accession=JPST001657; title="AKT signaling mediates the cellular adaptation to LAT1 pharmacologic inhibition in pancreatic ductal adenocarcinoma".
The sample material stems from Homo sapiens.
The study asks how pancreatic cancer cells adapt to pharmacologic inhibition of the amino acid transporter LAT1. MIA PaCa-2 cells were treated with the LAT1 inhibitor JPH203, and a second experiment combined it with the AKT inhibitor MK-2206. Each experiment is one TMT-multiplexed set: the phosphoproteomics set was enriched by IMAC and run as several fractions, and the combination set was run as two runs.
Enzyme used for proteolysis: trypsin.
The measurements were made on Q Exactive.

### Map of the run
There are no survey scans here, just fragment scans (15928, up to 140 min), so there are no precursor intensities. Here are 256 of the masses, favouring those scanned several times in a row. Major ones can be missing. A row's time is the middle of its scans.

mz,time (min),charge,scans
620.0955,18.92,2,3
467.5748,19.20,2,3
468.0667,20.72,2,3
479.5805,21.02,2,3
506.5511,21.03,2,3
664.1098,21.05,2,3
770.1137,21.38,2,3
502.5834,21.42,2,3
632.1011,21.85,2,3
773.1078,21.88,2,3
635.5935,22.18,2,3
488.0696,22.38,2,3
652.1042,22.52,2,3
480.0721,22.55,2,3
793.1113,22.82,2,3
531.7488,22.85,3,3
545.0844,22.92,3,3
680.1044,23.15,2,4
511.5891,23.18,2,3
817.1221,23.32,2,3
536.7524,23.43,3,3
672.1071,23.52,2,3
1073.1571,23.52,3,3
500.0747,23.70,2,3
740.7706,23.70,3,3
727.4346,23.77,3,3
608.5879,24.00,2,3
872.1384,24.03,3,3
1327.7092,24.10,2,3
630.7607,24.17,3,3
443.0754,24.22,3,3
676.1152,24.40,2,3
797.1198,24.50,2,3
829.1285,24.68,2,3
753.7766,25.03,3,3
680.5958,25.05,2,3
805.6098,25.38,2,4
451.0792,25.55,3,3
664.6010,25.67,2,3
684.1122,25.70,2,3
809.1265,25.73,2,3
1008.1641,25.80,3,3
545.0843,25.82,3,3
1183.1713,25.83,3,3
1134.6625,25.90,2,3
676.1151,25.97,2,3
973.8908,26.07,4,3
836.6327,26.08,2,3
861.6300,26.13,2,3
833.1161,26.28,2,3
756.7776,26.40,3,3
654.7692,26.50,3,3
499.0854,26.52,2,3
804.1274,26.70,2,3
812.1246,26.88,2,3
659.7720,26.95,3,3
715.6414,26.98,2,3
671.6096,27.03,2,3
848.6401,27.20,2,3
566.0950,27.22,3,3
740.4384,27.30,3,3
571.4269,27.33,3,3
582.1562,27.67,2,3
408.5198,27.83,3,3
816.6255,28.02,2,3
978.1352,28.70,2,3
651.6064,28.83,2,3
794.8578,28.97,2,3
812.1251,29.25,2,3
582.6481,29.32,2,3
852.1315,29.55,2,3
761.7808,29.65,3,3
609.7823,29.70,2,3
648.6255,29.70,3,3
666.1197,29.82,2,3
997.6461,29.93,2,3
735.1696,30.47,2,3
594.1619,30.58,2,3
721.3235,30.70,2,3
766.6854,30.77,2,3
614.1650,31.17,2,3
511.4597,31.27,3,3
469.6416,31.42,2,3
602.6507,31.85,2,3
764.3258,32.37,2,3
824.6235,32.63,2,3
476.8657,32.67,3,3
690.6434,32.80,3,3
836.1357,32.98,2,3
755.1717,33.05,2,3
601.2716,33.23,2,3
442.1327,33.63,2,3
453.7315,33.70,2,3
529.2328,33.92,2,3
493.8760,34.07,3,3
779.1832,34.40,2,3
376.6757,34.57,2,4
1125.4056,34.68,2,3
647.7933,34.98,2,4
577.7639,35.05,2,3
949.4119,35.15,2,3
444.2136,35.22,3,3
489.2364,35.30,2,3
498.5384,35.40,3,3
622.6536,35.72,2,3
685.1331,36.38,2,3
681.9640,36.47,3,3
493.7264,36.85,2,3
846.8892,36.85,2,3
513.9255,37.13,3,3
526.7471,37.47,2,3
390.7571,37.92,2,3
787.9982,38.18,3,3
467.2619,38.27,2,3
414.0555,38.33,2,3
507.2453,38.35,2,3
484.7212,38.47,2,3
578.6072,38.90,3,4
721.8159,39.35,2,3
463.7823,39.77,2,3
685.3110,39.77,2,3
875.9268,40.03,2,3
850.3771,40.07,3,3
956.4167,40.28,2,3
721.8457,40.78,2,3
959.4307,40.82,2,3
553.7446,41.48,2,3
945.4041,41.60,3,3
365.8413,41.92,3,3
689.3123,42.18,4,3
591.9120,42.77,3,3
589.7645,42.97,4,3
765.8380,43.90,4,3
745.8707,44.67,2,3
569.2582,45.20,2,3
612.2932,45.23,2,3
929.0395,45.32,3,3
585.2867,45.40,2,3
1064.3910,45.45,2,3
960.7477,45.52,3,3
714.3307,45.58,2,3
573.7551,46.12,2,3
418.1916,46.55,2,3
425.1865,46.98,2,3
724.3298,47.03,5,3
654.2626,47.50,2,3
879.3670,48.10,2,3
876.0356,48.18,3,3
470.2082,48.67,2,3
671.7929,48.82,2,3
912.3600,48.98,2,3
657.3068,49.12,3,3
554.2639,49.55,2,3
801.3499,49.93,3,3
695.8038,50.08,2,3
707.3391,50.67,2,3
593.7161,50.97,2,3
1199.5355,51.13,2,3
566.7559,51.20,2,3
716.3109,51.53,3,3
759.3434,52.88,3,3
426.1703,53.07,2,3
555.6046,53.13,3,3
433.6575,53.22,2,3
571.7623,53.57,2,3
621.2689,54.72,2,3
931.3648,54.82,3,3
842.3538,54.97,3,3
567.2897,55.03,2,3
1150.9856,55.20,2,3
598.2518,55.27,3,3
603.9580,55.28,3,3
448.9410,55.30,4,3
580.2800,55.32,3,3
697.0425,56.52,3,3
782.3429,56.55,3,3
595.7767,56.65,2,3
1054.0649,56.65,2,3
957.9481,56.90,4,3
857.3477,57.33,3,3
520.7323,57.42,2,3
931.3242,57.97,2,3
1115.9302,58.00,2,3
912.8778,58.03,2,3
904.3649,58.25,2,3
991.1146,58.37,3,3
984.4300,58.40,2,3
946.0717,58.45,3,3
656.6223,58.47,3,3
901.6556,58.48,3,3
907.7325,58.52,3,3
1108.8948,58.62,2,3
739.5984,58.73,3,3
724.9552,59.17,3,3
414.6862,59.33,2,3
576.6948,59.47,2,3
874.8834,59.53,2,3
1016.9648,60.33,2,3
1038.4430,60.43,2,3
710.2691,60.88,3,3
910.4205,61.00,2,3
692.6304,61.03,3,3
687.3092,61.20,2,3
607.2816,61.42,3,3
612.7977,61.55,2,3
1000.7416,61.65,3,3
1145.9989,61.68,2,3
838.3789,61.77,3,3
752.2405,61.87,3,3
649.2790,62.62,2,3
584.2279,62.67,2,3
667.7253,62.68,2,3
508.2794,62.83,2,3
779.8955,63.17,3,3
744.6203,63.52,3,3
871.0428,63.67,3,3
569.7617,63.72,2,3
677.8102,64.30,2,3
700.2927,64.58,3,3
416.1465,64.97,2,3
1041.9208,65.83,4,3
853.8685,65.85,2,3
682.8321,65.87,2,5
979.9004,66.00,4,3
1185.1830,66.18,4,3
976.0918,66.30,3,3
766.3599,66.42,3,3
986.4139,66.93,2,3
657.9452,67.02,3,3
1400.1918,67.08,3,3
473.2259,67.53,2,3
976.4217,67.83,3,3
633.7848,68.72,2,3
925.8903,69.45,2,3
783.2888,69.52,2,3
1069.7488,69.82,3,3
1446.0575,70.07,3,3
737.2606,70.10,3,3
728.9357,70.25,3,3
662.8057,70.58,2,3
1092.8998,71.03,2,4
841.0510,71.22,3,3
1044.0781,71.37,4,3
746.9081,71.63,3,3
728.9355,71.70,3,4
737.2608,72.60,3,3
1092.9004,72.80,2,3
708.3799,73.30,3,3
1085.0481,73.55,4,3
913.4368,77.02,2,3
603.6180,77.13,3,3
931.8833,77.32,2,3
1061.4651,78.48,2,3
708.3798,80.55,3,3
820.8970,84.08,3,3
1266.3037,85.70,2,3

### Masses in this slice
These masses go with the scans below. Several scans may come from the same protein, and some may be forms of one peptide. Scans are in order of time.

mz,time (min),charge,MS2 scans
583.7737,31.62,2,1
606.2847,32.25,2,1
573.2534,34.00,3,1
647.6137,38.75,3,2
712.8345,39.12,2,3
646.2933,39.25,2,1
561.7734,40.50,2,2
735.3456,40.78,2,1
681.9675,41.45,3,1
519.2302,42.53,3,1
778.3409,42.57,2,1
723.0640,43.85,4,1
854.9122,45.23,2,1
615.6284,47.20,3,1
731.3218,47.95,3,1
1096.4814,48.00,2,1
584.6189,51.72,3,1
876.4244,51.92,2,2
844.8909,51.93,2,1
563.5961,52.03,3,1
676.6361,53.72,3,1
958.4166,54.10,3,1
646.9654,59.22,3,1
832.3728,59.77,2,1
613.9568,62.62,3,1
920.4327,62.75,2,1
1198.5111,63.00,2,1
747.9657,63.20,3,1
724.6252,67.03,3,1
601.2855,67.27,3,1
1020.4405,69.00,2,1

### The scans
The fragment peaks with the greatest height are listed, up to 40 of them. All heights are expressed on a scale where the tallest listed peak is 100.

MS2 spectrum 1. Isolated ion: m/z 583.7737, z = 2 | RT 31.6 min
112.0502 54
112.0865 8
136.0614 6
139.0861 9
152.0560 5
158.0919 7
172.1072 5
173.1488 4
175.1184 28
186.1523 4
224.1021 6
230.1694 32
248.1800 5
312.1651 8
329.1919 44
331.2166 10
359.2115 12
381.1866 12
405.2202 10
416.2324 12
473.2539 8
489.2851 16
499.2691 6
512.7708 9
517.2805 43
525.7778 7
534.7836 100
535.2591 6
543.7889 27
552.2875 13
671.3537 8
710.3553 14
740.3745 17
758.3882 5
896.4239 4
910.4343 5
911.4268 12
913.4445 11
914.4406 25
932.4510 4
Suggested sequence: [TMT6plex]-EGTPGS[Phospho]PGR
Match probability: 0.99
Fragment matches: 534.7836 [precursor-H3PO4^2+], 329.1919 [y_3], 517.2805 [b_3], 230.1694 [whole tag], 175.1184 [y_1], 740.3745 [b_6-H3PO4], 489.2851 [a_3], 710.3553 [y_8-H3PO4], 552.2875 [y_6-H3PO4], 359.2115 [b_1], 416.2324 [b_2], 331.2166 [a_1], 312.1651 [y_3-NH3], 112.0865 [immonium R-NH3], 671.3537 [b_5], 158.0919 [y_1-NH3], 499.2691 [b_3-H2O]

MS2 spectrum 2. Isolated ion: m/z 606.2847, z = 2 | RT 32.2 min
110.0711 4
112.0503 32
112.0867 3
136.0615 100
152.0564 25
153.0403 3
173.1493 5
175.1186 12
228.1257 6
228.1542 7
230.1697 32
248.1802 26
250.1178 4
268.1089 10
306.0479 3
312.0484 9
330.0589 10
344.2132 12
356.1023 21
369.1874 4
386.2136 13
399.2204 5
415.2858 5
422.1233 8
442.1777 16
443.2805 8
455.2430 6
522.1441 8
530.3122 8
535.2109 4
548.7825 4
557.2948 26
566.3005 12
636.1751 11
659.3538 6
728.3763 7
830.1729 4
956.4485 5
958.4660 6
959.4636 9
Suggested sequence: [TMT6plex]-NVSES[Phospho]PNR
Match probability: 0.99
Fragment matches: 230.1697 [whole tag], 557.2948 [precursor-H3PO4^2+], 386.2136 [y_3], 175.1186 [y_1], 344.2132 [b_1], 530.3122 [b_3], 443.2805 [b_2], 728.3763 [b_5-H3PO4], 659.3538 [b_4], 415.2858 [a_2], 369.1874 [y_3-NH3], 112.0867 [immonium R-NH3]

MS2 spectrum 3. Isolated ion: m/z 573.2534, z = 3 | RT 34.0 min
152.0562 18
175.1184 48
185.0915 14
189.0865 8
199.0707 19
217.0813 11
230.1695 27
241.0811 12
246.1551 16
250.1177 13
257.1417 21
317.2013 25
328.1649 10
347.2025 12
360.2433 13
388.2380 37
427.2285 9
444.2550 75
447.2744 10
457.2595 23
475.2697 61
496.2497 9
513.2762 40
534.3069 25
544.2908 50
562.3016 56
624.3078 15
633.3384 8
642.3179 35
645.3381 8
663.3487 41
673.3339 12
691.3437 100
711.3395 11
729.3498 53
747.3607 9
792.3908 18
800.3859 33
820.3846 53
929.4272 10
Suggested sequence: [TMT6plex]-SASSEEASES[Phospho]PTAR
Match probability: 0.99
Fragment matches: 691.3437 [b_5], 444.2550 [y_4], 475.2697 [b_3], 562.3016 [b_4], 820.3846 [b_6], 729.3498 [y_7-H3PO4], 544.2908 [b_4-H2O], 175.1184 [y_1], 663.3487 [a_5], 513.2762 [y_5-H3PO4], 388.2380 [b_2], 642.3179 [y_6-H3PO4], 800.3859 [y_8-H3PO4], 230.1695 [whole tag], 317.2013 [b_1], 534.3069 [a_4], 457.2595 [b_3-H2O], 257.1417 [y_5-H3PO4^2+], 199.0707 [internal SE-H2O], 792.3908 [a_6], 246.1551 [y_2], 360.2433 [a_2], 347.2025 [y_3], 673.3339 [b_5-H2O], 217.0813 [internal SE], 447.2744 [a_3], 929.4272 [y_9-H3PO4], 427.2285 [y_4-NH3], 189.0865 [internal SE-CO]

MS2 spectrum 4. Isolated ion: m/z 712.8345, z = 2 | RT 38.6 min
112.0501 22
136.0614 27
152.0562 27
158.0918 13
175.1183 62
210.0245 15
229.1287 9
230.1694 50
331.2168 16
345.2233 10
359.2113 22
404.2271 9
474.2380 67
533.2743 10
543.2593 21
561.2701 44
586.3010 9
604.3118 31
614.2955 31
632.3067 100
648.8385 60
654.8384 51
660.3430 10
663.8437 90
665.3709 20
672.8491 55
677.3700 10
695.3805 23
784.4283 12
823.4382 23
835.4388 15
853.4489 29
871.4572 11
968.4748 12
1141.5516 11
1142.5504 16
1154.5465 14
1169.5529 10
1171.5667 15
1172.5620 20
Suggested sequence: [TMT6plex]-EDSAPPSS[Phospho]VAR
Match probability: 0.55
Alternative assignments: [TMT6plex]-EDSAPPS[Phospho]SVAR, probability 0.40
Too few site-determining ions to place the modification firmly.
Fragment matches, taking the likeliest candidate: 632.3067 [b_4], 663.8437 [precursor-H3PO4^2+], 474.2380 [b_2], 175.1183 [y_1], 230.1694 [whole tag], 561.2701 [b_3], 604.3118 [a_4], 614.2955 [b_4-H2O], 853.4489 [y_9-H3PO4], 695.3805 [y_7-H3PO4], 359.2113 [b_1], 543.2593 [b_3-H2O], 331.2168 [a_1], 158.0918 [y_1-NH3], 968.4748 [y_10-H3PO4], 533.2743 [a_3], 345.2233 [y_3], 229.1287 [y_2-NH3]

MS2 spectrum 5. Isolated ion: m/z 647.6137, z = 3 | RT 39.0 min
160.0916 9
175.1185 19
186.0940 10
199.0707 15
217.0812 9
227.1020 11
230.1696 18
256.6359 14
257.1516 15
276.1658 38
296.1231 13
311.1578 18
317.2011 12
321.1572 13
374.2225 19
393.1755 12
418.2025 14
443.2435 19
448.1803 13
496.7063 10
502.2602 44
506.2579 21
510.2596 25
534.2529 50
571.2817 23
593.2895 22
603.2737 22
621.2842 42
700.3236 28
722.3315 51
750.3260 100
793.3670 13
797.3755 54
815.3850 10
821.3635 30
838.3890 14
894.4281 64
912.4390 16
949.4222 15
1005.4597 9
Suggested sequence: [TMT6plex]-SGC[Carbamidomethyl]SEAQPPES[Phospho]PETR
Match probability: 0.99
Fragment matches: 750.3260 [b_5], 894.4281 [y_8-H3PO4], 797.3755 [y_7-H3PO4], 722.3315 [a_5], 534.2529 [b_3], 502.2602 [y_4], 621.2842 [b_4], 276.1658 [y_2], 821.3635 [b_6], 700.3236 [y_6-H3PO4], 571.2817 [y_5-H3PO4], 603.2737 [b_4-H2O], 593.2895 [a_4], 506.2579 [a_3], 175.1185 [y_1], 374.2225 [b_2], 230.1696 [whole tag], 199.0707 [internal SE-H2O], 949.4222 [b_7], 793.3670 [a_6], 448.1803 [y_7^2+], 317.2011 [b_1], 227.1020 [internal PE], 496.7063 [y_8^2+], 217.0812 [internal SE]

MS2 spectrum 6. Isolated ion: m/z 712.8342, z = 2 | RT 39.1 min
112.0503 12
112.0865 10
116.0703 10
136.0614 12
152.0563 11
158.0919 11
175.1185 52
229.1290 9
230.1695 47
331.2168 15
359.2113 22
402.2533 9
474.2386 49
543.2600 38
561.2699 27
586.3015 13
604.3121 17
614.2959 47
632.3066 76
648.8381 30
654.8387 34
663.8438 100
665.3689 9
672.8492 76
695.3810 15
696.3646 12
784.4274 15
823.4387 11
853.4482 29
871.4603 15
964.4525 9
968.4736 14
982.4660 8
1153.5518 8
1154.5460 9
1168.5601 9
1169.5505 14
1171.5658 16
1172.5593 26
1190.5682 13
Suggested sequence: [TMT6plex]-EDSAPPSS[Phospho]VAR
Match probability: 0.50
Alternative assignments: [TMT6plex]-EDSAPPS[Phospho]SVAR, probability 0.45
Too few site-determining ions to place the modification firmly.
Fragment matches, taking the likeliest candidate: 663.8438 [precursor-H3PO4^2+], 632.3066 [b_4], 175.1185 [y_1], 474.2386 [b_2], 614.2959 [b_4-H2O], 230.1695 [whole tag], 543.2600 [b_3-H2O], 853.4482 [y_9-H3PO4], 561.2699 [b_3], 359.2113 [b_1], 604.3121 [a_4], 695.3810 [y_7-H3PO4], 331.2168 [a_1], 968.4736 [y_10-H3PO4], 158.0919 [y_1-NH3], 112.0865 [immonium R-NH3], 229.1290 [y_2-NH3], 982.4660 [b_8-H3PO4]

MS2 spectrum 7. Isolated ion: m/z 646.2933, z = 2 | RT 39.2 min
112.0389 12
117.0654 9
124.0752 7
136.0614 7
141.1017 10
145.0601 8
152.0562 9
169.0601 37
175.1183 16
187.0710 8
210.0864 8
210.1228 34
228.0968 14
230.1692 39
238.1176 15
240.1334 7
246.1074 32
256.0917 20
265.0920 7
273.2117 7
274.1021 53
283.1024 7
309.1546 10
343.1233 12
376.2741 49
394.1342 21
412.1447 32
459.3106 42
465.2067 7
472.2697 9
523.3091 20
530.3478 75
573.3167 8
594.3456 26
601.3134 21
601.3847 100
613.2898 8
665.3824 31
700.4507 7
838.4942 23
Suggested sequence: [Acetyl]-SGSSS[Phospho]VAAM[Oxidation]K[TMT6plex]
Match probability: 0.65
Alternative assignments: [Acetyl]-SGSS[Phospho]SVAAM[Oxidation]K[TMT6plex], probability 0.30
Too few site-determining ions to place the modification firmly.
Fragment matches, taking the likeliest candidate: 601.3847 [y_4-CH4SO], 530.3478 [y_3-CH4SO], 274.1021 [b_3], 376.2741 [y_1], 459.3106 [y_2-CH4SO], 230.1692 [whole tag], 169.0601 [b_2-H2O], 246.1074 [a_3], 665.3824 [y_4], 594.3456 [y_3], 523.3091 [y_2], 256.0917 [b_3-H2O], 343.1233 [b_4-H2O], 187.0710 [b_2], 700.4507 [y_5-CH4SO]

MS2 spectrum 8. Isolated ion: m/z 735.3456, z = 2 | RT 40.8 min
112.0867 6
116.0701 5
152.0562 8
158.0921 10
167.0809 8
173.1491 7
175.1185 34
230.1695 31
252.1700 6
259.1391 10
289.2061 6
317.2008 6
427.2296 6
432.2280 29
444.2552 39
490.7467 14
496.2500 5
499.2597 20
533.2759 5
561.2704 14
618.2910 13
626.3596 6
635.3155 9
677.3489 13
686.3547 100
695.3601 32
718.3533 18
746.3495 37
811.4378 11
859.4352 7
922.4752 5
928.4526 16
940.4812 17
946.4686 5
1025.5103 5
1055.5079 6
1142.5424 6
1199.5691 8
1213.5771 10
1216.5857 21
Suggested sequence: [TMT6plex]-SDEGQLS[Phospho]PATR
Match probability: 0.99
Fragment matches: 686.3547 [precursor-H3PO4^2+], 444.2552 [y_4], 746.3495 [b_5], 175.1185 [y_1], 230.1695 [whole tag], 432.2280 [b_2], 718.3533 [a_5], 940.4812 [y_9-H3PO4], 928.4526 [b_7-H3PO4], 561.2704 [b_3], 618.2910 [b_4], 811.4378 [y_8-H3PO4], 259.1391 [y_2-NH3], 158.0921 [y_1-NH3], 859.4352 [b_6], 289.2061 [a_1], 112.0867 [immonium R-NH3], 427.2296 [y_4-NH3], 626.3596 [y_6-H3PO4], 317.2008 [b_1], 1055.5079 [y_10-H3PO4], 1025.5103 [b_8-H3PO4], 533.2759 [a_3]

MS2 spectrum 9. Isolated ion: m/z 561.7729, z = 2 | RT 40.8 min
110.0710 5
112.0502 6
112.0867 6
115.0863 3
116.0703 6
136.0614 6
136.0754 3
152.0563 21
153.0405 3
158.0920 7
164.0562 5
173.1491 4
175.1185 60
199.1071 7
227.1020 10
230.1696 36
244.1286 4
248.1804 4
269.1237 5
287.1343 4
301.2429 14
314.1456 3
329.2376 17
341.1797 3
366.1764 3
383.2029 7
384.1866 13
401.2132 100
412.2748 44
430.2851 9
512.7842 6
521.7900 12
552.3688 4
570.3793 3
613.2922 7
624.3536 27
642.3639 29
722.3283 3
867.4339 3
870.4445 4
Suggested sequence: [TMT6plex]-VT[Phospho]PDPER
Match probability: 0.95
Fragment matches: 401.2132 [y_3], 175.1185 [y_1], 412.2748 [b_2-H3PO4], 230.1696 [whole tag], 624.3536 [b_4-H3PO4], 329.2376 [b_1], 301.2429 [a_1], 384.1866 [y_3-NH3], 227.1020 [internal PE], 383.2029 [y_3-H2O], 613.2922 [y_5], 199.1071 [internal PE-CO], 158.0920 [y_1-NH3], 112.0867 [immonium R-NH3], 512.7842 [precursor-H3PO4^2+], 287.1343 [y_2-NH3], 722.3283 [b_4]

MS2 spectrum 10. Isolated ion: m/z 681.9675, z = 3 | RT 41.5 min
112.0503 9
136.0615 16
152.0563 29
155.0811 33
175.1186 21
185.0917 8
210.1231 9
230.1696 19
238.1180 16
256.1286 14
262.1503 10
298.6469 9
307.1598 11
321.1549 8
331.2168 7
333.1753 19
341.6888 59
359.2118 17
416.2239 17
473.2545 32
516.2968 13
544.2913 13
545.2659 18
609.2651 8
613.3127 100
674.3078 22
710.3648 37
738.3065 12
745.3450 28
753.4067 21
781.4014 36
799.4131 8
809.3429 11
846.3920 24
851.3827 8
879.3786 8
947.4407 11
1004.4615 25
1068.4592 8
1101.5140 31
Suggested sequence: [TMT6plex]-ENAS[Phospho]PAPGTTAEEAM[Oxidation]SR
Match probability: 0.99
Fragment matches: 613.3127 [b_4-H3PO4], 710.3648 [b_5-H3PO4], 781.4014 [b_6-H3PO4], 155.0811 [internal PG], 473.2545 [b_2], 1101.5140 [y_11-CH4SO], 745.3450 [y_7-CH4SO], 1004.4615 [y_10-CH4SO], 846.3920 [y_8-CH4SO], 674.3078 [y_6-CH4SO], 175.1186 [y_1], 230.1696 [whole tag], 545.2659 [y_5-CH4SO], 416.2239 [y_4-CH4SO], 359.2118 [b_1], 238.1180 [internal PGT-H2O], 256.1286 [internal PGT], 516.2968 [a_3], 544.2913 [b_3], 738.3065 [y_6], 809.3429 [y_7], 947.4407 [y_9-CH4SO], 262.1503 [y_2], 879.3786 [b_6], 609.2651 [y_5], 851.3827 [a_6], 1068.4592 [y_10], 331.2168 [a_1]

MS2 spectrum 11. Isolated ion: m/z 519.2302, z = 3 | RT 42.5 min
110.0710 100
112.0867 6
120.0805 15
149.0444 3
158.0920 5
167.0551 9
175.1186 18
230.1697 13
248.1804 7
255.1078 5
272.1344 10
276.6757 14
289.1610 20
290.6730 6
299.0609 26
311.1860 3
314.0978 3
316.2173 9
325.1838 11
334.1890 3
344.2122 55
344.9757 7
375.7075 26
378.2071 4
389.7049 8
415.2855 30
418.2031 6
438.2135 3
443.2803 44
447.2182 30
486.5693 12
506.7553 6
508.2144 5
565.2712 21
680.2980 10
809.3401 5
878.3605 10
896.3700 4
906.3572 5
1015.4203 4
Suggested sequence: [TMT6plex]-NVHS[Phospho]EDFENR
Match probability: 0.99
Fragment matches: 110.0710 [immonium H], 344.2122 [b_1], 443.2803 [b_2], 415.2855 [a_2], 447.2182 [b_6-H3PO4^2+], 565.2712 [y_4], 289.1610 [y_2], 175.1186 [y_1], 120.0805 [immonium F], 230.1697 [whole tag], 486.5693 [precursor-H3PO4^3+], 325.1838 [b_4-H3PO4^2+], 878.3605 [y_7-H3PO4], 680.2980 [y_5], 272.1344 [y_2-NH3], 316.2173 [a_1], 389.7049 [b_5-H3PO4^2+], 112.0867 [immonium R-NH3], 418.2031 [y_3], 290.6730 [b_3^2+], 158.0920 [y_1-NH3], 508.2144 [y_8-H3PO4^2+], 809.3401 [y_6], 1015.4203 [y_8-H3PO4]

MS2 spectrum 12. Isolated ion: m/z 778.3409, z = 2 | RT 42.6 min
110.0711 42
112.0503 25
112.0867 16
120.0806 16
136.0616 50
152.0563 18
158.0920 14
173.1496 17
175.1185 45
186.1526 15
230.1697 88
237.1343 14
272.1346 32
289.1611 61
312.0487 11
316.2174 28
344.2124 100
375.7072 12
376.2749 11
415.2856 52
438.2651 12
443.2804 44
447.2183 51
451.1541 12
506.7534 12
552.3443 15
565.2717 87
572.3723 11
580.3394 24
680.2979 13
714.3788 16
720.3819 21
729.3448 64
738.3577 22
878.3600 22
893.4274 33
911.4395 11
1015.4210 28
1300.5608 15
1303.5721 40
The same neutral mass as scan 11, at another charge and at about the same time. Shared peaks include that scan's b_1, b_2, y_1, y_2, y_4 and y_5.
Suggested sequence: [TMT6plex]-NVHS[Phospho]EDFENR
Match probability: 0.99
Fragment matches: 344.2124 [b_1], 230.1697 [whole tag], 565.2717 [y_4], 729.3448 [precursor-H3PO4^2+], 289.1611 [y_2], 415.2856 [a_2], 447.2183 [b_6-H3PO4^2+], 175.1185 [y_1], 443.2804 [b_2], 110.0711 [immonium H], 893.4274 [b_6-H3PO4], 272.1346 [y_2-NH3], 316.2174 [a_1], 1015.4210 [y_8-H3PO4], 580.3394 [b_3], 878.3600 [y_7-H3PO4], 120.0806 [immonium F], 112.0867 [immonium R-NH3], 552.3443 [a_3], 237.1343 [internal VH], 158.0920 [y_1-NH3], 680.2979 [y_5]

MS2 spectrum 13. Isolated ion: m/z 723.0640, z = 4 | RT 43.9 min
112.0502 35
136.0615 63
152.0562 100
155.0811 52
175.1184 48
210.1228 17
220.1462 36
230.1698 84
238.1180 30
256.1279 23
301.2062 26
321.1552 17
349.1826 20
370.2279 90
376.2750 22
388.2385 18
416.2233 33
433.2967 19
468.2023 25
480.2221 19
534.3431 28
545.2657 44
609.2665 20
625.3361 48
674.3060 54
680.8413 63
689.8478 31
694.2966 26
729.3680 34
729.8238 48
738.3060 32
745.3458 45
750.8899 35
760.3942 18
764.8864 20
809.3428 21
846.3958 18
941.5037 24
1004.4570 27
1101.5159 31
Suggested sequence: [TMT6plex]-AS[Phospho]PEPQRENAS[Phospho]PAPGTTAEEAM[Oxidation]SR
Match probability: 0.40
Alternative assignments: [TMT6plex]-AS[Phospho]PEPQRENASPAPGTT[Phospho]AEEAM[Oxidation]SR, probability 0.30; [TMT6plex]-AS[Phospho]PEPQRENASPAPGT[Phospho]TAEEAM[Oxidation]SR, probability 0.20
Too few site-determining ions to place the modification firmly.
Fragment matches, taking the likeliest candidate: 370.2279 [b_2-H3PO4], 230.1698 [whole tag], 674.3060 [y_6-CH4SO], 729.8238 [b_11-H3PO4^2+], 175.1184 [y_1], 745.3458 [y_7-CH4SO], 545.2657 [y_5-CH4SO], 416.2233 [y_4-CH4SO], 738.3060 [y_6], 1101.5159 [y_11-CH4SO], 238.1180 [internal PGT-H2O], 1004.4570 [y_10-CH4SO], 694.2966 [b_4], 301.2062 [b_1], 468.2023 [b_2], 256.1279 [internal PGT], 809.3428 [y_7], 609.2665 [y_5], 480.2221 [y_4], 846.3958 [y_8-CH4SO]

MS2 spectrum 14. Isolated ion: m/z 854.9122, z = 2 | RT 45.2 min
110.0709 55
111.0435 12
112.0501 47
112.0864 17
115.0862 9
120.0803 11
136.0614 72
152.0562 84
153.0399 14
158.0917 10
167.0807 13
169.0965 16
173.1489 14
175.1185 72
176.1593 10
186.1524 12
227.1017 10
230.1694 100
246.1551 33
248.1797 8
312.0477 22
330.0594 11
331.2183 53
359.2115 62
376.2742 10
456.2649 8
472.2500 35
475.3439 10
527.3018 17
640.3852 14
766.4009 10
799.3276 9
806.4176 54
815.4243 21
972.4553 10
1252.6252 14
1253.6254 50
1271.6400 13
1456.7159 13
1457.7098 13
Suggested sequence: [TMT6plex]-EPAITSQNS[Phospho]PEAR
Match probability: 0.55
Alternative assignments: [TMT6plex]-EPAIT[Phospho]SQNSPEAR, probability 0.25; [TMT6plex]-EPAITS[Phospho]QNSPEAR, probability 0.20
Too few site-determining ions to place the modification firmly.
Fragment matches, taking the likeliest candidate: 230.1694 [whole tag], 175.1185 [y_1], 359.2115 [b_1], 331.2183 [a_1], 472.2500 [y_4], 246.1551 [y_2], 527.3018 [b_3], 112.0864 [immonium R-NH3], 1252.6252 [y_12-H3PO4], 640.3852 [b_4], 158.0917 [y_1-NH3], 456.2649 [b_2]

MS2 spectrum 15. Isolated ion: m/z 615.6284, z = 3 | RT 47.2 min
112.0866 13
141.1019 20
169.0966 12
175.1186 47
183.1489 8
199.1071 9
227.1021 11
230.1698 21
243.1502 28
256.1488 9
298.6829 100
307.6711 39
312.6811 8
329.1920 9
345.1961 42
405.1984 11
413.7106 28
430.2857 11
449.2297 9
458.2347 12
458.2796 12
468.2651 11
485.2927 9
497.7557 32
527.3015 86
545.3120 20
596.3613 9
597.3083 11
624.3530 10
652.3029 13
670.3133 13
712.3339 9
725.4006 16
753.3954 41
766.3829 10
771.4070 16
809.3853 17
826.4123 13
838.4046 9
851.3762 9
Suggested sequence: [TMT6plex]-DLS[Phospho]PEPAPDEGPRR
Match probability: 0.99
Fragment matches: 527.3015 [b_3-H3PO4], 175.1186 [y_1], 345.1961 [b_1], 753.3954 [b_5-H3PO4], 307.6711 [y_5^2+], 497.7557 [y_9^2+], 243.1502 [y_4^2+], 413.7106 [y_7^2+], 230.1698 [whole tag], 141.1019 [internal PA-CO], 809.3853 [y_7-NH3], 112.0866 [immonium R-NH3], 652.3029 [internal PDEGPR], 826.4123 [y_7], 169.0966 [internal PA], 458.2796 [b_2], 468.2651 [y_4-NH3], 597.3083 [y_5-NH3], 227.1021 [internal PE], 430.2857 [a_2], 405.1984 [y_7-NH3^2+], 624.3530 [b_4-H3PO4], 199.1071 [internal PE-CO], 712.3339 [y_6-NH3], 485.2927 [y_4], 449.2297 [y_8^2+], 851.3762 [b_5]

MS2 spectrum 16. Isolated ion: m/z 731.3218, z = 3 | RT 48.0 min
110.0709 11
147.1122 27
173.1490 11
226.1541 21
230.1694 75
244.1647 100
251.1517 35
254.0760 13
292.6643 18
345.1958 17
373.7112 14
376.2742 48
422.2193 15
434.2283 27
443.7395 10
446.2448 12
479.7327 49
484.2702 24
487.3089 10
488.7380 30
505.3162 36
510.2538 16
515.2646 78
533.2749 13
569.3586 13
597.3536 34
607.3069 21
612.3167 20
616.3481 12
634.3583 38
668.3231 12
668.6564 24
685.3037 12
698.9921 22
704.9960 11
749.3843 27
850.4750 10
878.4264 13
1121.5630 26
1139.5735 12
Suggested sequence: [TMT6plex]-DRIC[Carbamidomethyl]S[Phospho]DEEEDEEK[TMT6plex]
Match probability: 0.99
Fragment matches: 230.1694 [whole tag], 479.7327 [b_6-H3PO4^2+], 376.2742 [y_1], 634.3583 [y_3], 505.3162 [y_2], 251.1517 [b_2^2+], 597.3536 [b_3-NH3], 749.3843 [y_4], 484.2702 [b_2-NH3], 345.1958 [b_1], 422.2193 [b_5-H3PO4^2+], 878.4264 [y_5], 616.3481 [y_3-H2O], 487.3089 [y_2-H2O]

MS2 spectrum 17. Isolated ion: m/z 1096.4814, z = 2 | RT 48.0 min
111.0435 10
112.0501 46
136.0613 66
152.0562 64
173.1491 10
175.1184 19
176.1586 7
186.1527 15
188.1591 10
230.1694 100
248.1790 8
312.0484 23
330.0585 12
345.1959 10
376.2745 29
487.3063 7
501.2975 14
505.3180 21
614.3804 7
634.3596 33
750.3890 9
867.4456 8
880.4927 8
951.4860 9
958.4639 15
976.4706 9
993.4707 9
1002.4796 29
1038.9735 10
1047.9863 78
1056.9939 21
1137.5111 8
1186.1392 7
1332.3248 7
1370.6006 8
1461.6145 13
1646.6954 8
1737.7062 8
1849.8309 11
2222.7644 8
The same neutral mass as scan 16, in a different charge state and at about the same time. Recurring here: that scan's b_1, y_1, y_2 and y_3.
Suggested sequence: [TMT6plex]-DRIC[Carbamidomethyl]S[Phospho]DEEEDEEK[TMT6plex]
Match probability: 0.99
Fragment matches: 230.1694 [whole tag], 634.3596 [y_3], 376.2745 [y_1], 505.3180 [y_2], 958.4639 [b_6-H3PO4], 501.2975 [b_2], 345.1959 [b_1], 487.3063 [y_2-H2O], 614.3804 [b_3]

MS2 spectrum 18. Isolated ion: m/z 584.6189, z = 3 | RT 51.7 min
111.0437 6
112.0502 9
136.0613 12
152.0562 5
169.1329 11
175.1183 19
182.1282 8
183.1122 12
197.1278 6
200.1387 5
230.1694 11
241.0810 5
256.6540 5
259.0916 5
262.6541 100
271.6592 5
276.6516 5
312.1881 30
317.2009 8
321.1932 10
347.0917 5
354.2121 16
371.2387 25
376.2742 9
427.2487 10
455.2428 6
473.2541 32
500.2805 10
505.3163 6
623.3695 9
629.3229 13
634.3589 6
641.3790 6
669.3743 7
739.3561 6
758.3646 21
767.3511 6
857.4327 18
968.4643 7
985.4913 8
Suggested sequence: [TMT6plex]-SSS[Phospho]PVQVEEEPVR
Match probability: 0.75
Alternative assignments: [TMT6plex]-SS[Phospho]SPVQVEEEPVR, probability 0.20
Too few site-determining ions to place the modification firmly.
Fragment matches, taking the likeliest candidate: 473.2541 [b_3-H3PO4], 371.2387 [y_3], 758.3646 [y_6], 175.1183 [y_1], 857.4327 [y_7], 354.2121 [y_3-NH3], 629.3229 [y_5], 230.1694 [whole tag], 500.2805 [y_4], 317.2009 [b_1], 985.4913 [y_8], 669.3743 [b_5-H3PO4], 968.4643 [y_8-NH3], 739.3561 [a_5], 767.3511 [b_5]

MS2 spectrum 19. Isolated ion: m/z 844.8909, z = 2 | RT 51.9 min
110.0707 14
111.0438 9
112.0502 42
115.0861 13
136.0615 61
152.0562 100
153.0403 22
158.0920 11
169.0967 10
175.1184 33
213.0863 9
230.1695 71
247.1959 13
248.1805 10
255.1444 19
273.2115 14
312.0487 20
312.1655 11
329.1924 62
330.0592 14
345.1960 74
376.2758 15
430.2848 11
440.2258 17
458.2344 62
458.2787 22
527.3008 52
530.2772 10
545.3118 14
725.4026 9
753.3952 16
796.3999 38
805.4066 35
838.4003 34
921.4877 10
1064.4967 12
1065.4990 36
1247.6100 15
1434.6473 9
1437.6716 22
Relative to scan 15, the neutral mass is about 156.10 Da lighter. Shared peaks include scan 15's b_1, b_2 and y_1. Moved by the same mass: scan 15's y_4 to 329.1924 (y_3 here).
Suggested sequence: [TMT6plex]-DLS[Phospho]PEPAPDEGPR
Match probability: 0.99
Fragment matches: 345.1960 [b_1], 230.1695 [whole tag], 458.2344 [y_4], 329.1924 [y_3], 527.3008 [b_3-H3PO4], 838.4003 [y_8], 175.1184 [y_1], 458.2787 [b_2], 255.1444 [y_2-NH3], 440.2258 [y_4-H2O], 753.3952 [b_5-H3PO4], 1064.4967 [y_10], 312.1655 [y_3-NH3], 430.2848 [a_2], 158.0920 [y_1-NH3], 921.4877 [b_7-H3PO4], 169.0967 [internal PA], 213.0863 [internal PD]

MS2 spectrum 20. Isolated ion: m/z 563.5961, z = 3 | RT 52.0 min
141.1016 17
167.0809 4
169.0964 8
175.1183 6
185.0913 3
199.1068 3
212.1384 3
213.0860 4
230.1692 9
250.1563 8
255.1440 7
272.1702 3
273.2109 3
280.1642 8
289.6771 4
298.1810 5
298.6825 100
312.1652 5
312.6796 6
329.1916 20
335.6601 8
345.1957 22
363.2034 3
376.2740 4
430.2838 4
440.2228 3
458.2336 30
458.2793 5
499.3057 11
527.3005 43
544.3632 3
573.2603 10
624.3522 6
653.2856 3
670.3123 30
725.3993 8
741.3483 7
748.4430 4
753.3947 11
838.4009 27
The same neutral mass as scan 19, in a different charge state and at about the same time. Shared peaks include that scan's b_1, b_2, y_1, y_3, y_4 and y_8.
Suggested sequence: [TMT6plex]-DLS[Phospho]PEPAPDEGPR
Match probability: 0.99
Fragment matches: 527.3005 [b_3-H3PO4], 458.2336 [y_4], 670.3123 [y_6], 838.4009 [y_8], 345.1957 [b_1], 329.1916 [y_3], 141.1016 [internal PA-CO], 753.3947 [b_5-H3PO4], 573.2603 [y_5], 230.1692 [whole tag], 169.0964 [internal PA], 335.6601 [y_6^2+], 741.3483 [y_7], 255.1440 [y_2-NH3], 624.3522 [b_4-H3PO4], 175.1183 [y_1], 458.2793 [b_2], 312.1652 [y_3-NH3], 213.0860 [internal PD], 430.2838 [a_2], 272.1702 [y_2], 653.2856 [y_6-NH3], 440.2228 [y_4-H2O], 185.0913 [internal PD-CO]

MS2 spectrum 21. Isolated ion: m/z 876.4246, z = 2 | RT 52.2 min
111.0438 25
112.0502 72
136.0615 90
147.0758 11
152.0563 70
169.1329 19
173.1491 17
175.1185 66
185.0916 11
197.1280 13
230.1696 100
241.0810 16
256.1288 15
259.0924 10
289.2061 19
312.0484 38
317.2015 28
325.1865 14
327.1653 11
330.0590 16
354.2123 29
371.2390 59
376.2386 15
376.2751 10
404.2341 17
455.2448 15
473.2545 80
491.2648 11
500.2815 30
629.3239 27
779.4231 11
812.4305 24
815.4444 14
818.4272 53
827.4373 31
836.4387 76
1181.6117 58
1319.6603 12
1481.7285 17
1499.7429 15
Suggested sequence: [TMT6plex]-SSS[Phospho]PVQVEEEPVR
Match probability: 0.99
Fragment matches: 230.1696 [whole tag], 473.2545 [b_3-H3PO4], 175.1185 [y_1], 371.2390 [y_3], 1181.6117 [y_10], 827.4373 [precursor-H3PO4^2+], 500.2815 [y_4], 354.2123 [y_3-NH3], 317.2015 [b_1], 629.3239 [y_5], 289.2061 [a_1], 404.2341 [b_2], 376.2386 [a_2], 325.1865 [internal PVQ]

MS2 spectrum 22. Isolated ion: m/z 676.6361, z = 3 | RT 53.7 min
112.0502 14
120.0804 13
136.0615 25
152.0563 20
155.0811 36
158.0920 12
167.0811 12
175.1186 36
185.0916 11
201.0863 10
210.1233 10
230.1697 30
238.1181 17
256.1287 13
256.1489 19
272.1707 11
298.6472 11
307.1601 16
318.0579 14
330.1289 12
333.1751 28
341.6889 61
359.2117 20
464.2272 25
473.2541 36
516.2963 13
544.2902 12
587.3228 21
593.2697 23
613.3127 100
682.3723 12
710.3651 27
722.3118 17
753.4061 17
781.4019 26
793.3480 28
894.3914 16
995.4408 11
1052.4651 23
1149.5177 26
Against scan 10, the neutral mass is about 15.99 Da lighter. Recurring here: that scan's b_1, b_2, b_3 and y_1. Shifted by that mass: scan 10's y_5 to 593.2697, y_6 to 722.3118, y_7 to 793.3480, y_10 to 1052.4651.
Suggested sequence: [TMT6plex]-ENAS[Phospho]PAPGTTAEEAMSR
Match probability: 0.99
Fragment matches: 613.3127 [b_4-H3PO4], 473.2541 [b_2], 175.1186 [y_1], 155.0811 [internal PG], 230.1697 [whole tag], 793.3480 [y_7], 710.3651 [b_5-H3PO4], 1149.5177 [y_11], 781.4019 [b_6-H3PO4], 464.2272 [y_4], 593.2697 [y_5], 1052.4651 [y_10], 359.2117 [b_1], 722.3118 [y_6], 238.1181 [internal PGT-H2O], 894.3914 [y_8], 256.1287 [internal PGT], 516.2963 [a_3], 330.1289 [internal AEE], 544.2902 [b_3], 158.0920 [y_1-NH3], 995.4408 [y_9], 201.0863 [internal AE]

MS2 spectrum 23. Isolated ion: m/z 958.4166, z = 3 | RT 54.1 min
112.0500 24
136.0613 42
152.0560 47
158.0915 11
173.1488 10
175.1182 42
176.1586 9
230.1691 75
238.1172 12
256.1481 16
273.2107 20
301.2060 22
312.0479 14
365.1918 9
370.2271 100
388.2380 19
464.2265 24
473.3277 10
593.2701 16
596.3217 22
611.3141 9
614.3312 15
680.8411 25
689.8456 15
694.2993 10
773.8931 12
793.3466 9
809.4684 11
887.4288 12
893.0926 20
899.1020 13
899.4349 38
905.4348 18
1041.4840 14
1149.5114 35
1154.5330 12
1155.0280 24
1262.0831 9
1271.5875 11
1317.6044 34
Relative to scan 22, the neutral mass is about 845.34 Da heavier. Shared peaks include scan 22's y_1, y_4, y_5, y_7 and y_11.
Suggested sequence: [TMT6plex]-AS[Phospho]PEPQRENAS[Phospho]PAPGTTAEEAMSR
Match probability: 0.80
Alternative assignments: [TMT6plex]-AS[Phospho]PEPQRENASPAPGTT[Phospho]AEEAMSR, probability 0.05; something unlisted, probability 0.15
Too few site-determining ions to place the modification firmly.
Fragment matches, taking the likeliest candidate: 370.2271 [b_2-H3PO4], 230.1691 [whole tag], 175.1182 [y_1], 1149.5114 [y_11], 1317.6044 [y_13], 1155.0280 [y_22-H3PO4^2+ M+1], 464.2265 [y_4], 301.2060 [b_1], 596.3217 [b_4-H3PO4], 273.2107 [a_1], 593.2701 [y_5], 1041.4840 [y_20-H3PO4^2+], 1154.5330 [y_22-H3PO4^2+], 158.0915 [y_1-NH3], 694.2993 [b_4], 793.3466 [y_7]

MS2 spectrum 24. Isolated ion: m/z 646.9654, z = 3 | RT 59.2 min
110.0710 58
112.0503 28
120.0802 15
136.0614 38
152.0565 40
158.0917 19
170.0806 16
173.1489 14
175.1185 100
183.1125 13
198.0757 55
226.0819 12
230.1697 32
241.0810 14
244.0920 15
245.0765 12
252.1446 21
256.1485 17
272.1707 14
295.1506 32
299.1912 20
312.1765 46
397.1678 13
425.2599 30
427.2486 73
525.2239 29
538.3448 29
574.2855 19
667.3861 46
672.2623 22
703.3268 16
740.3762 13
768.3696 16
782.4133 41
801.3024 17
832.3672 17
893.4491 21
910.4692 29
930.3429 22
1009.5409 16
Suggested sequence: [TMT6plex]-S[Phospho]QM[Oxidation]EEVQDELIHR
Match probability: 0.99
Fragment matches: 175.1185 [y_1], 427.2486 [b_2-H3PO4], 110.0710 [immonium H], 312.1765 [y_2], 667.3861 [y_5], 782.4133 [y_6], 295.1506 [y_2-NH3], 230.1697 [whole tag], 425.2599 [y_3], 538.3448 [y_4], 525.2239 [b_2], 910.4692 [y_7], 672.2623 [b_3], 930.3429 [b_5], 893.4491 [y_7-NH3], 158.0917 [y_1-NH3], 574.2855 [b_3-H3PO4], 801.3024 [b_4], 832.3672 [b_5-H3PO4], 1009.5409 [y_8], 703.3268 [b_4-H3PO4], 244.0920 [internal QD], 397.1678 [b_1], 245.0765 [internal DE]

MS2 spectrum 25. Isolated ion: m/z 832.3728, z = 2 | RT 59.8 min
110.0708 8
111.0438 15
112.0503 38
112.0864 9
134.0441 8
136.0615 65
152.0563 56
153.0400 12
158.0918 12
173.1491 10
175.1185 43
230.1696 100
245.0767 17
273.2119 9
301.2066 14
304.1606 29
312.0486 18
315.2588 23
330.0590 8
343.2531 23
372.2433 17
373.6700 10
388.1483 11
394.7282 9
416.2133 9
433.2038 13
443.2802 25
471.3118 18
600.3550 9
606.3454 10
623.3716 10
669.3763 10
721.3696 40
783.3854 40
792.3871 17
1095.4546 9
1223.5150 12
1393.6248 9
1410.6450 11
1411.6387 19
Suggested sequence: [TMT6plex]-IQES[Phospho]FTSEEER
Match probability: 0.75
Alternative assignments: [TMT6plex]-IQESFT[Phospho]SEEER, probability 0.15; [TMT6plex]-IQESFTS[Phospho]EEER, probability 0.10
Too few site-determining ions to place the modification firmly.
Fragment matches, taking the likeliest candidate: 230.1696 [whole tag], 175.1185 [y_1], 783.3854 [precursor-H3PO4^2+], 304.1606 [y_2], 343.2531 [b_1], 315.2588 [a_1], 471.3118 [b_2], 433.2038 [y_3], 1223.5150 [y_10-H3PO4], 158.0918 [y_1-NH3], 669.3763 [b_4-H3PO4], 1095.4546 [y_9-H3PO4], 112.0864 [immonium R-NH3], 600.3550 [b_3]

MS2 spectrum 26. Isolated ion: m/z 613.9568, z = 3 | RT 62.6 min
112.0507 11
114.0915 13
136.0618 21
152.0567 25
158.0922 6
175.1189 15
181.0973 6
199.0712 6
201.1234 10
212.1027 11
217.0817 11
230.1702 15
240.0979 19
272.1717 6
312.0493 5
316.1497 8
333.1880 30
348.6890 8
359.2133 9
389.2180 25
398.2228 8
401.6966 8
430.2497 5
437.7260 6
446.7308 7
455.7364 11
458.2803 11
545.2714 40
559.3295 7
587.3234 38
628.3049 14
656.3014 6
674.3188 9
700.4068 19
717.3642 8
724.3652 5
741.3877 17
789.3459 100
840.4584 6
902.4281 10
Suggested sequence: [TMT6plex]-AEDEDIVLT[Phospho]PDGTR
Match probability: 0.98
Fragment matches: 789.3459 [b_5], 545.2714 [b_3], 333.1880 [y_3], 741.3877 [y_7-H3PO4], 230.1702 [whole tag], 175.1189 [y_1], 628.3049 [y_6-H3PO4], 902.4281 [b_6], 674.3188 [b_4], 840.4584 [y_8-H3PO4], 158.0922 [y_1-NH3], 430.2497 [b_2]

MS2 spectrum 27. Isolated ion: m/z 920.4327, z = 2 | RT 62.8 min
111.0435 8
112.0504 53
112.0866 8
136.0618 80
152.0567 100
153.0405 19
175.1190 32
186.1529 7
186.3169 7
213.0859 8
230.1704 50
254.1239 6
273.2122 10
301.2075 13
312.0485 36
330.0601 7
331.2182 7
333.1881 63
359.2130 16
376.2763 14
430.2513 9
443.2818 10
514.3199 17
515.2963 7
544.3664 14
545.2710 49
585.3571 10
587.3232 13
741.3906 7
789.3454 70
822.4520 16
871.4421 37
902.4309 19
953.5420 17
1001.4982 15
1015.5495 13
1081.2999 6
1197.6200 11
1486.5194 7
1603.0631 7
The same neutral mass as scan 26, in a different charge state and at about the same time. Recurring here: that scan's b_2, b_5, b_6, y_1 and y_3.
Suggested sequence: [TMT6plex]-AEDEDIVLT[Phospho]PDGTR
Match probability: 0.99
Fragment matches: 789.3454 [b_5], 333.1881 [y_3], 230.1704 [whole tag], 871.4421 [precursor-H3PO4^2+], 175.1190 [y_1], 902.4309 [b_6], 953.5420 [y_9-H3PO4], 1001.4982 [b_7], 301.2075 [b_1], 1197.6200 [b_9-H3PO4], 273.2122 [a_1], 430.2513 [b_2], 112.0866 [immonium R-NH3], 741.3906 [y_7-H3PO4]

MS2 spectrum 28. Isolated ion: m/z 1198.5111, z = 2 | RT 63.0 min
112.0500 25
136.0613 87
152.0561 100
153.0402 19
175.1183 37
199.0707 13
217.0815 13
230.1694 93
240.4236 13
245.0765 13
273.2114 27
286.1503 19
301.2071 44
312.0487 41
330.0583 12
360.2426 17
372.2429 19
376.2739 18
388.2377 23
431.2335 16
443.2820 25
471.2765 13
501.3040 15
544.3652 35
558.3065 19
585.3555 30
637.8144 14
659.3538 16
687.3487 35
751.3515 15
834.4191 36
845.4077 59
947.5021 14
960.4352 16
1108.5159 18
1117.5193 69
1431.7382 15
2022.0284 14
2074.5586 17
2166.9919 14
Suggested sequence: [TMT6plex]-ASM[Oxidation]SEFLES[Phospho]EDGEVEQQR
Match probability: 0.75
Alternative assignments: [TMT6plex]-ASM[Oxidation]S[Phospho]EFLESEDGEVEQQR, probability 0.15
Too few site-determining ions to place the modification firmly.
Fragment matches, taking the likeliest candidate: 230.1694 [whole tag], 845.4077 [y_7], 301.2071 [b_1], 175.1183 [y_1], 834.4191 [b_6-CH4SO], 687.3487 [b_5-CH4SO], 273.2114 [a_1], 388.2377 [b_2], 286.1503 [y_2-NH3], 558.3065 [b_4-CH4SO], 360.2426 [a_2], 431.2335 [y_3], 960.4352 [y_8], 751.3515 [b_5], 947.5021 [b_7-CH4SO], 471.2765 [b_3-CH4SO]

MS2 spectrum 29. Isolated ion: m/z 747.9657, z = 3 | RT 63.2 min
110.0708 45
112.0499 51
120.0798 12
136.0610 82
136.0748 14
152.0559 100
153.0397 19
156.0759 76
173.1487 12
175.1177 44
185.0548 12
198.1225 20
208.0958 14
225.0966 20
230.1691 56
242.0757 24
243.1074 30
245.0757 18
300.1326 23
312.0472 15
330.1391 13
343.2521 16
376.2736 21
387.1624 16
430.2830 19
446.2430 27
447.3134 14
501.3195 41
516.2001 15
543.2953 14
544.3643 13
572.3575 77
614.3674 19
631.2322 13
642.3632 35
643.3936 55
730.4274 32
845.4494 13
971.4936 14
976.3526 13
Suggested sequence: [TMT6plex]-ISAAASDS[Phospho]GVES[Phospho]FDEGSSH
Match probability: 0.99
Fragment matches: 572.3575 [b_4], 156.0759 [y_1], 230.1691 [whole tag], 643.3936 [b_5], 110.0708 [immonium H], 501.3195 [b_3], 730.4274 [b_6], 243.1074 [y_2], 225.0966 [y_2-H2O], 430.2830 [b_2], 245.0757 [internal DE], 343.2521 [b_1], 387.1624 [y_4], 516.2001 [y_5], 971.4936 [b_9-H3PO4], 976.3526 [y_9-H3PO4], 631.2322 [y_6], 845.4494 [b_7], 330.1391 [y_3], 544.3643 [a_4], 120.0798 [immonium F]

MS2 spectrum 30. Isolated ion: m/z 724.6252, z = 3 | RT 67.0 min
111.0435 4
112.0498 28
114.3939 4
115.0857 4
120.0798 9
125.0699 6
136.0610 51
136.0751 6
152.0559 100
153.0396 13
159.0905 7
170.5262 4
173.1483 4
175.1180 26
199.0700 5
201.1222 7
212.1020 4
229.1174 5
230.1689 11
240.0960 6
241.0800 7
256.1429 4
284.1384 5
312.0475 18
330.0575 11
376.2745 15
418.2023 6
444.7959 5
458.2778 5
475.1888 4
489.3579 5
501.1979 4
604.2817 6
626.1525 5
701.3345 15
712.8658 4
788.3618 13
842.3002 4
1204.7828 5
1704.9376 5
Suggested sequence: unassigned

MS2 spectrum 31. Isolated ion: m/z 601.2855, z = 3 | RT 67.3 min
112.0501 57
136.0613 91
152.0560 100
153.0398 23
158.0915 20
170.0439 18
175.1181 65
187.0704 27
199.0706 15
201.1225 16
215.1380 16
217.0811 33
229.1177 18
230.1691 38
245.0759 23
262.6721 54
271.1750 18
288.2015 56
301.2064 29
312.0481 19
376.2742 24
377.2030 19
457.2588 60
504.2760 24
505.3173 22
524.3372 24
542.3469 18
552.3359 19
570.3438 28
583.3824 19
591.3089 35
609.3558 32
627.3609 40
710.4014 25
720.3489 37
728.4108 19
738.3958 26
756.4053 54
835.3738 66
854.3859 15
Suggested sequence: [TMT6plex]-ASS[Phospho]LGEIDESSELR
Match probability: 0.55
Alternative assignments: [TMT6plex]-AS[Phospho]SLGEIDESSELR, probability 0.45
Too few site-determining ions to place the modification firmly.
Fragment matches, taking the likeliest candidate: 835.3738 [y_7], 175.1181 [y_1], 457.2588 [b_3-H3PO4], 288.2015 [y_2], 756.4053 [b_6-H3PO4], 627.3609 [b_5-H3PO4], 230.1691 [whole tag], 720.3489 [y_6], 591.3089 [y_5], 217.0811 [internal ES], 301.2064 [b_1], 570.3438 [b_4-H3PO4], 187.0704 [internal GE], 504.2760 [y_4], 245.0759 [internal DE], 158.0915 [y_1-NH3], 229.1177 [internal ID], 271.1750 [y_2-NH3], 201.1225 [internal ID-CO], 199.0706 [internal ES-H2O], 854.3859 [b_6]

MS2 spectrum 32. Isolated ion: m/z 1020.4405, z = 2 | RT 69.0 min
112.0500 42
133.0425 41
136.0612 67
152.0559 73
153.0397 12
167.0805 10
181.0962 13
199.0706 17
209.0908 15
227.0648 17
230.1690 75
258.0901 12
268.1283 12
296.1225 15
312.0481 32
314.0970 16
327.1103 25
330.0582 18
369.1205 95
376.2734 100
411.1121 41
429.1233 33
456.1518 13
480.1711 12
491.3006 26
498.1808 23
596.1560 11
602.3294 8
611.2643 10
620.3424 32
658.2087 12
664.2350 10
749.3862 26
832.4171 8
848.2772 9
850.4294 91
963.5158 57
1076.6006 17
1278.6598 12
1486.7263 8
Suggested sequence: unassigned

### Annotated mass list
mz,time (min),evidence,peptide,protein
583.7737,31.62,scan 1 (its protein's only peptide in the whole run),[TMT6plex]-EGTPGS[Phospho]PGR,ARID3A (rests on one peptide)
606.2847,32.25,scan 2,[TMT6plex]-NVSES[Phospho]PNR,PPIG
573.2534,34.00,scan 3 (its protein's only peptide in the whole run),[TMT6plex]-SASSEEASES[Phospho]PTAR,BCORL1 (rests on one peptide)
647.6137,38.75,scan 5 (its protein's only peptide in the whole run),[TMT6plex]-SGC[Carbamidomethyl]SEAQPPES[Phospho]PETR,TACC3 (rests on one peptide)
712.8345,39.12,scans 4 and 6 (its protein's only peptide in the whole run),[TMT6plex]-EDSAPPSS[Phospho]VAR (site uncertain),GTPBP4 (rests on one peptide)
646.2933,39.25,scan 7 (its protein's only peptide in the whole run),[Acetyl]-SGSSS[Phospho]VAAM[Oxidation]K[TMT6plex] (site uncertain),GNG5 (rests on one peptide)
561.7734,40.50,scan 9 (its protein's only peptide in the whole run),[TMT6plex]-VT[Phospho]PDPER,SRP72 (rests on one peptide)
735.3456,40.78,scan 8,[TMT6plex]-SDEGQLS[Phospho]PATR,PLEC
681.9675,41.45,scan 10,[TMT6plex]-ENAS[Phospho]PAPGTTAEEAM[Oxidation]SR,BAG6
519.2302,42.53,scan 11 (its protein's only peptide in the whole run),[TMT6plex]-NVHS[Phospho]EDFENR,ADNP (rests on one peptide)
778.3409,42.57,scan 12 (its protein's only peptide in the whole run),[TMT6plex]-NVHS[Phospho]EDFENR,ADNP (rests on one peptide)
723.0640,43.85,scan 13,[TMT6plex]-AS[Phospho]PEPQRENAS[Phospho]PAPGTTAEEAM[Oxidation]SR (site uncertain),BAG6
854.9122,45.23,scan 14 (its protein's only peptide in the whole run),[TMT6plex]-EPAITSQNS[Phospho]PEAR (site uncertain),TCEA1 (rests on one peptide)
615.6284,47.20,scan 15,[TMT6plex]-DLS[Phospho]PEPAPDEGPRR,BAHD1
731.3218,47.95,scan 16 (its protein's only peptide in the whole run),[TMT6plex]-DRIC[Carbamidomethyl]S[Phospho]DEEEDEEK[TMT6plex],UBN1 (rests on one peptide)
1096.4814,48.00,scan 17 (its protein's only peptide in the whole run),[TMT6plex]-DRIC[Carbamidomethyl]S[Phospho]DEEEDEEK[TMT6plex],UBN1 (rests on one peptide)
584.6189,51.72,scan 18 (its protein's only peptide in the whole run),[TMT6plex]-SSS[Phospho]PVQVEEEPVR (site uncertain),PHACTR4 (rests on one peptide)
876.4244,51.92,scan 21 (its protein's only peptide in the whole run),[TMT6plex]-SSS[Phospho]PVQVEEEPVR,PHACTR4 (rests on one peptide)
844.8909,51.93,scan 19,[TMT6plex]-DLS[Phospho]PEPAPDEGPR,BAHD1
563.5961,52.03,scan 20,[TMT6plex]-DLS[Phospho]PEPAPDEGPR,BAHD1
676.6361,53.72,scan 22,[TMT6plex]-ENAS[Phospho]PAPGTTAEEAMSR,BAG6
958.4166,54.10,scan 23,[TMT6plex]-AS[Phospho]PEPQRENAS[Phospho]PAPGTTAEEAMSR (site uncertain),BAG6
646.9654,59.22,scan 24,[TMT6plex]-S[Phospho]QM[Oxidation]EEVQDELIHR,EPS8
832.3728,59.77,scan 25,[TMT6plex]-IQES[Phospho]FTSEEER (site uncertain),PARD3
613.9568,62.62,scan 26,[TMT6plex]-AEDEDIVLT[Phospho]PDGTR,PARD3
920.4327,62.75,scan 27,[TMT6plex]-AEDEDIVLT[Phospho]PDGTR,PARD3
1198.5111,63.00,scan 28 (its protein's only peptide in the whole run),[TMT6plex]-ASM[Oxidation]SEFLES[Phospho]EDGEVEQQR (site uncertain),SUZ12 (rests on one peptide)
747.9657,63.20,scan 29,[TMT6plex]-ISAAASDS[Phospho]GVES[Phospho]FDEGSSH,EPS8
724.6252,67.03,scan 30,unknown,-
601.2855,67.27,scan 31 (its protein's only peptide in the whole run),[TMT6plex]-ASS[Phospho]LGEIDESSELR (site uncertain),PKN2 (rests on one peptide)
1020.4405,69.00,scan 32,unknown,-

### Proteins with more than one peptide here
- Scans 10, 13, 22 and 23: 2 peptides of Large proline-rich protein BAG6 (BAG6, P46379). These scans cover residues 963-986 of its 1132 residues.
- Scans 15, 19 and 20: 2 peptides of Bromo adjacent homology domain-containing 1 protein (BAHD1, Q8TBE0). These scans cover residues 182-195 of its 780 residues.
- Scans 24 and 29: 2 peptides of Epidermal growth factor receptor kinase substrate 8 (EPS8, Q12929). These scans cover residues 685-697 and 804-822 of its 822 residues.
- Scans 25, 26 and 27: 2 peptides of Partitioning defective 3 homolog (PARD3, Q8TEW0). These scans cover residues 571-584 and 1043-1053 of its 1356 residues.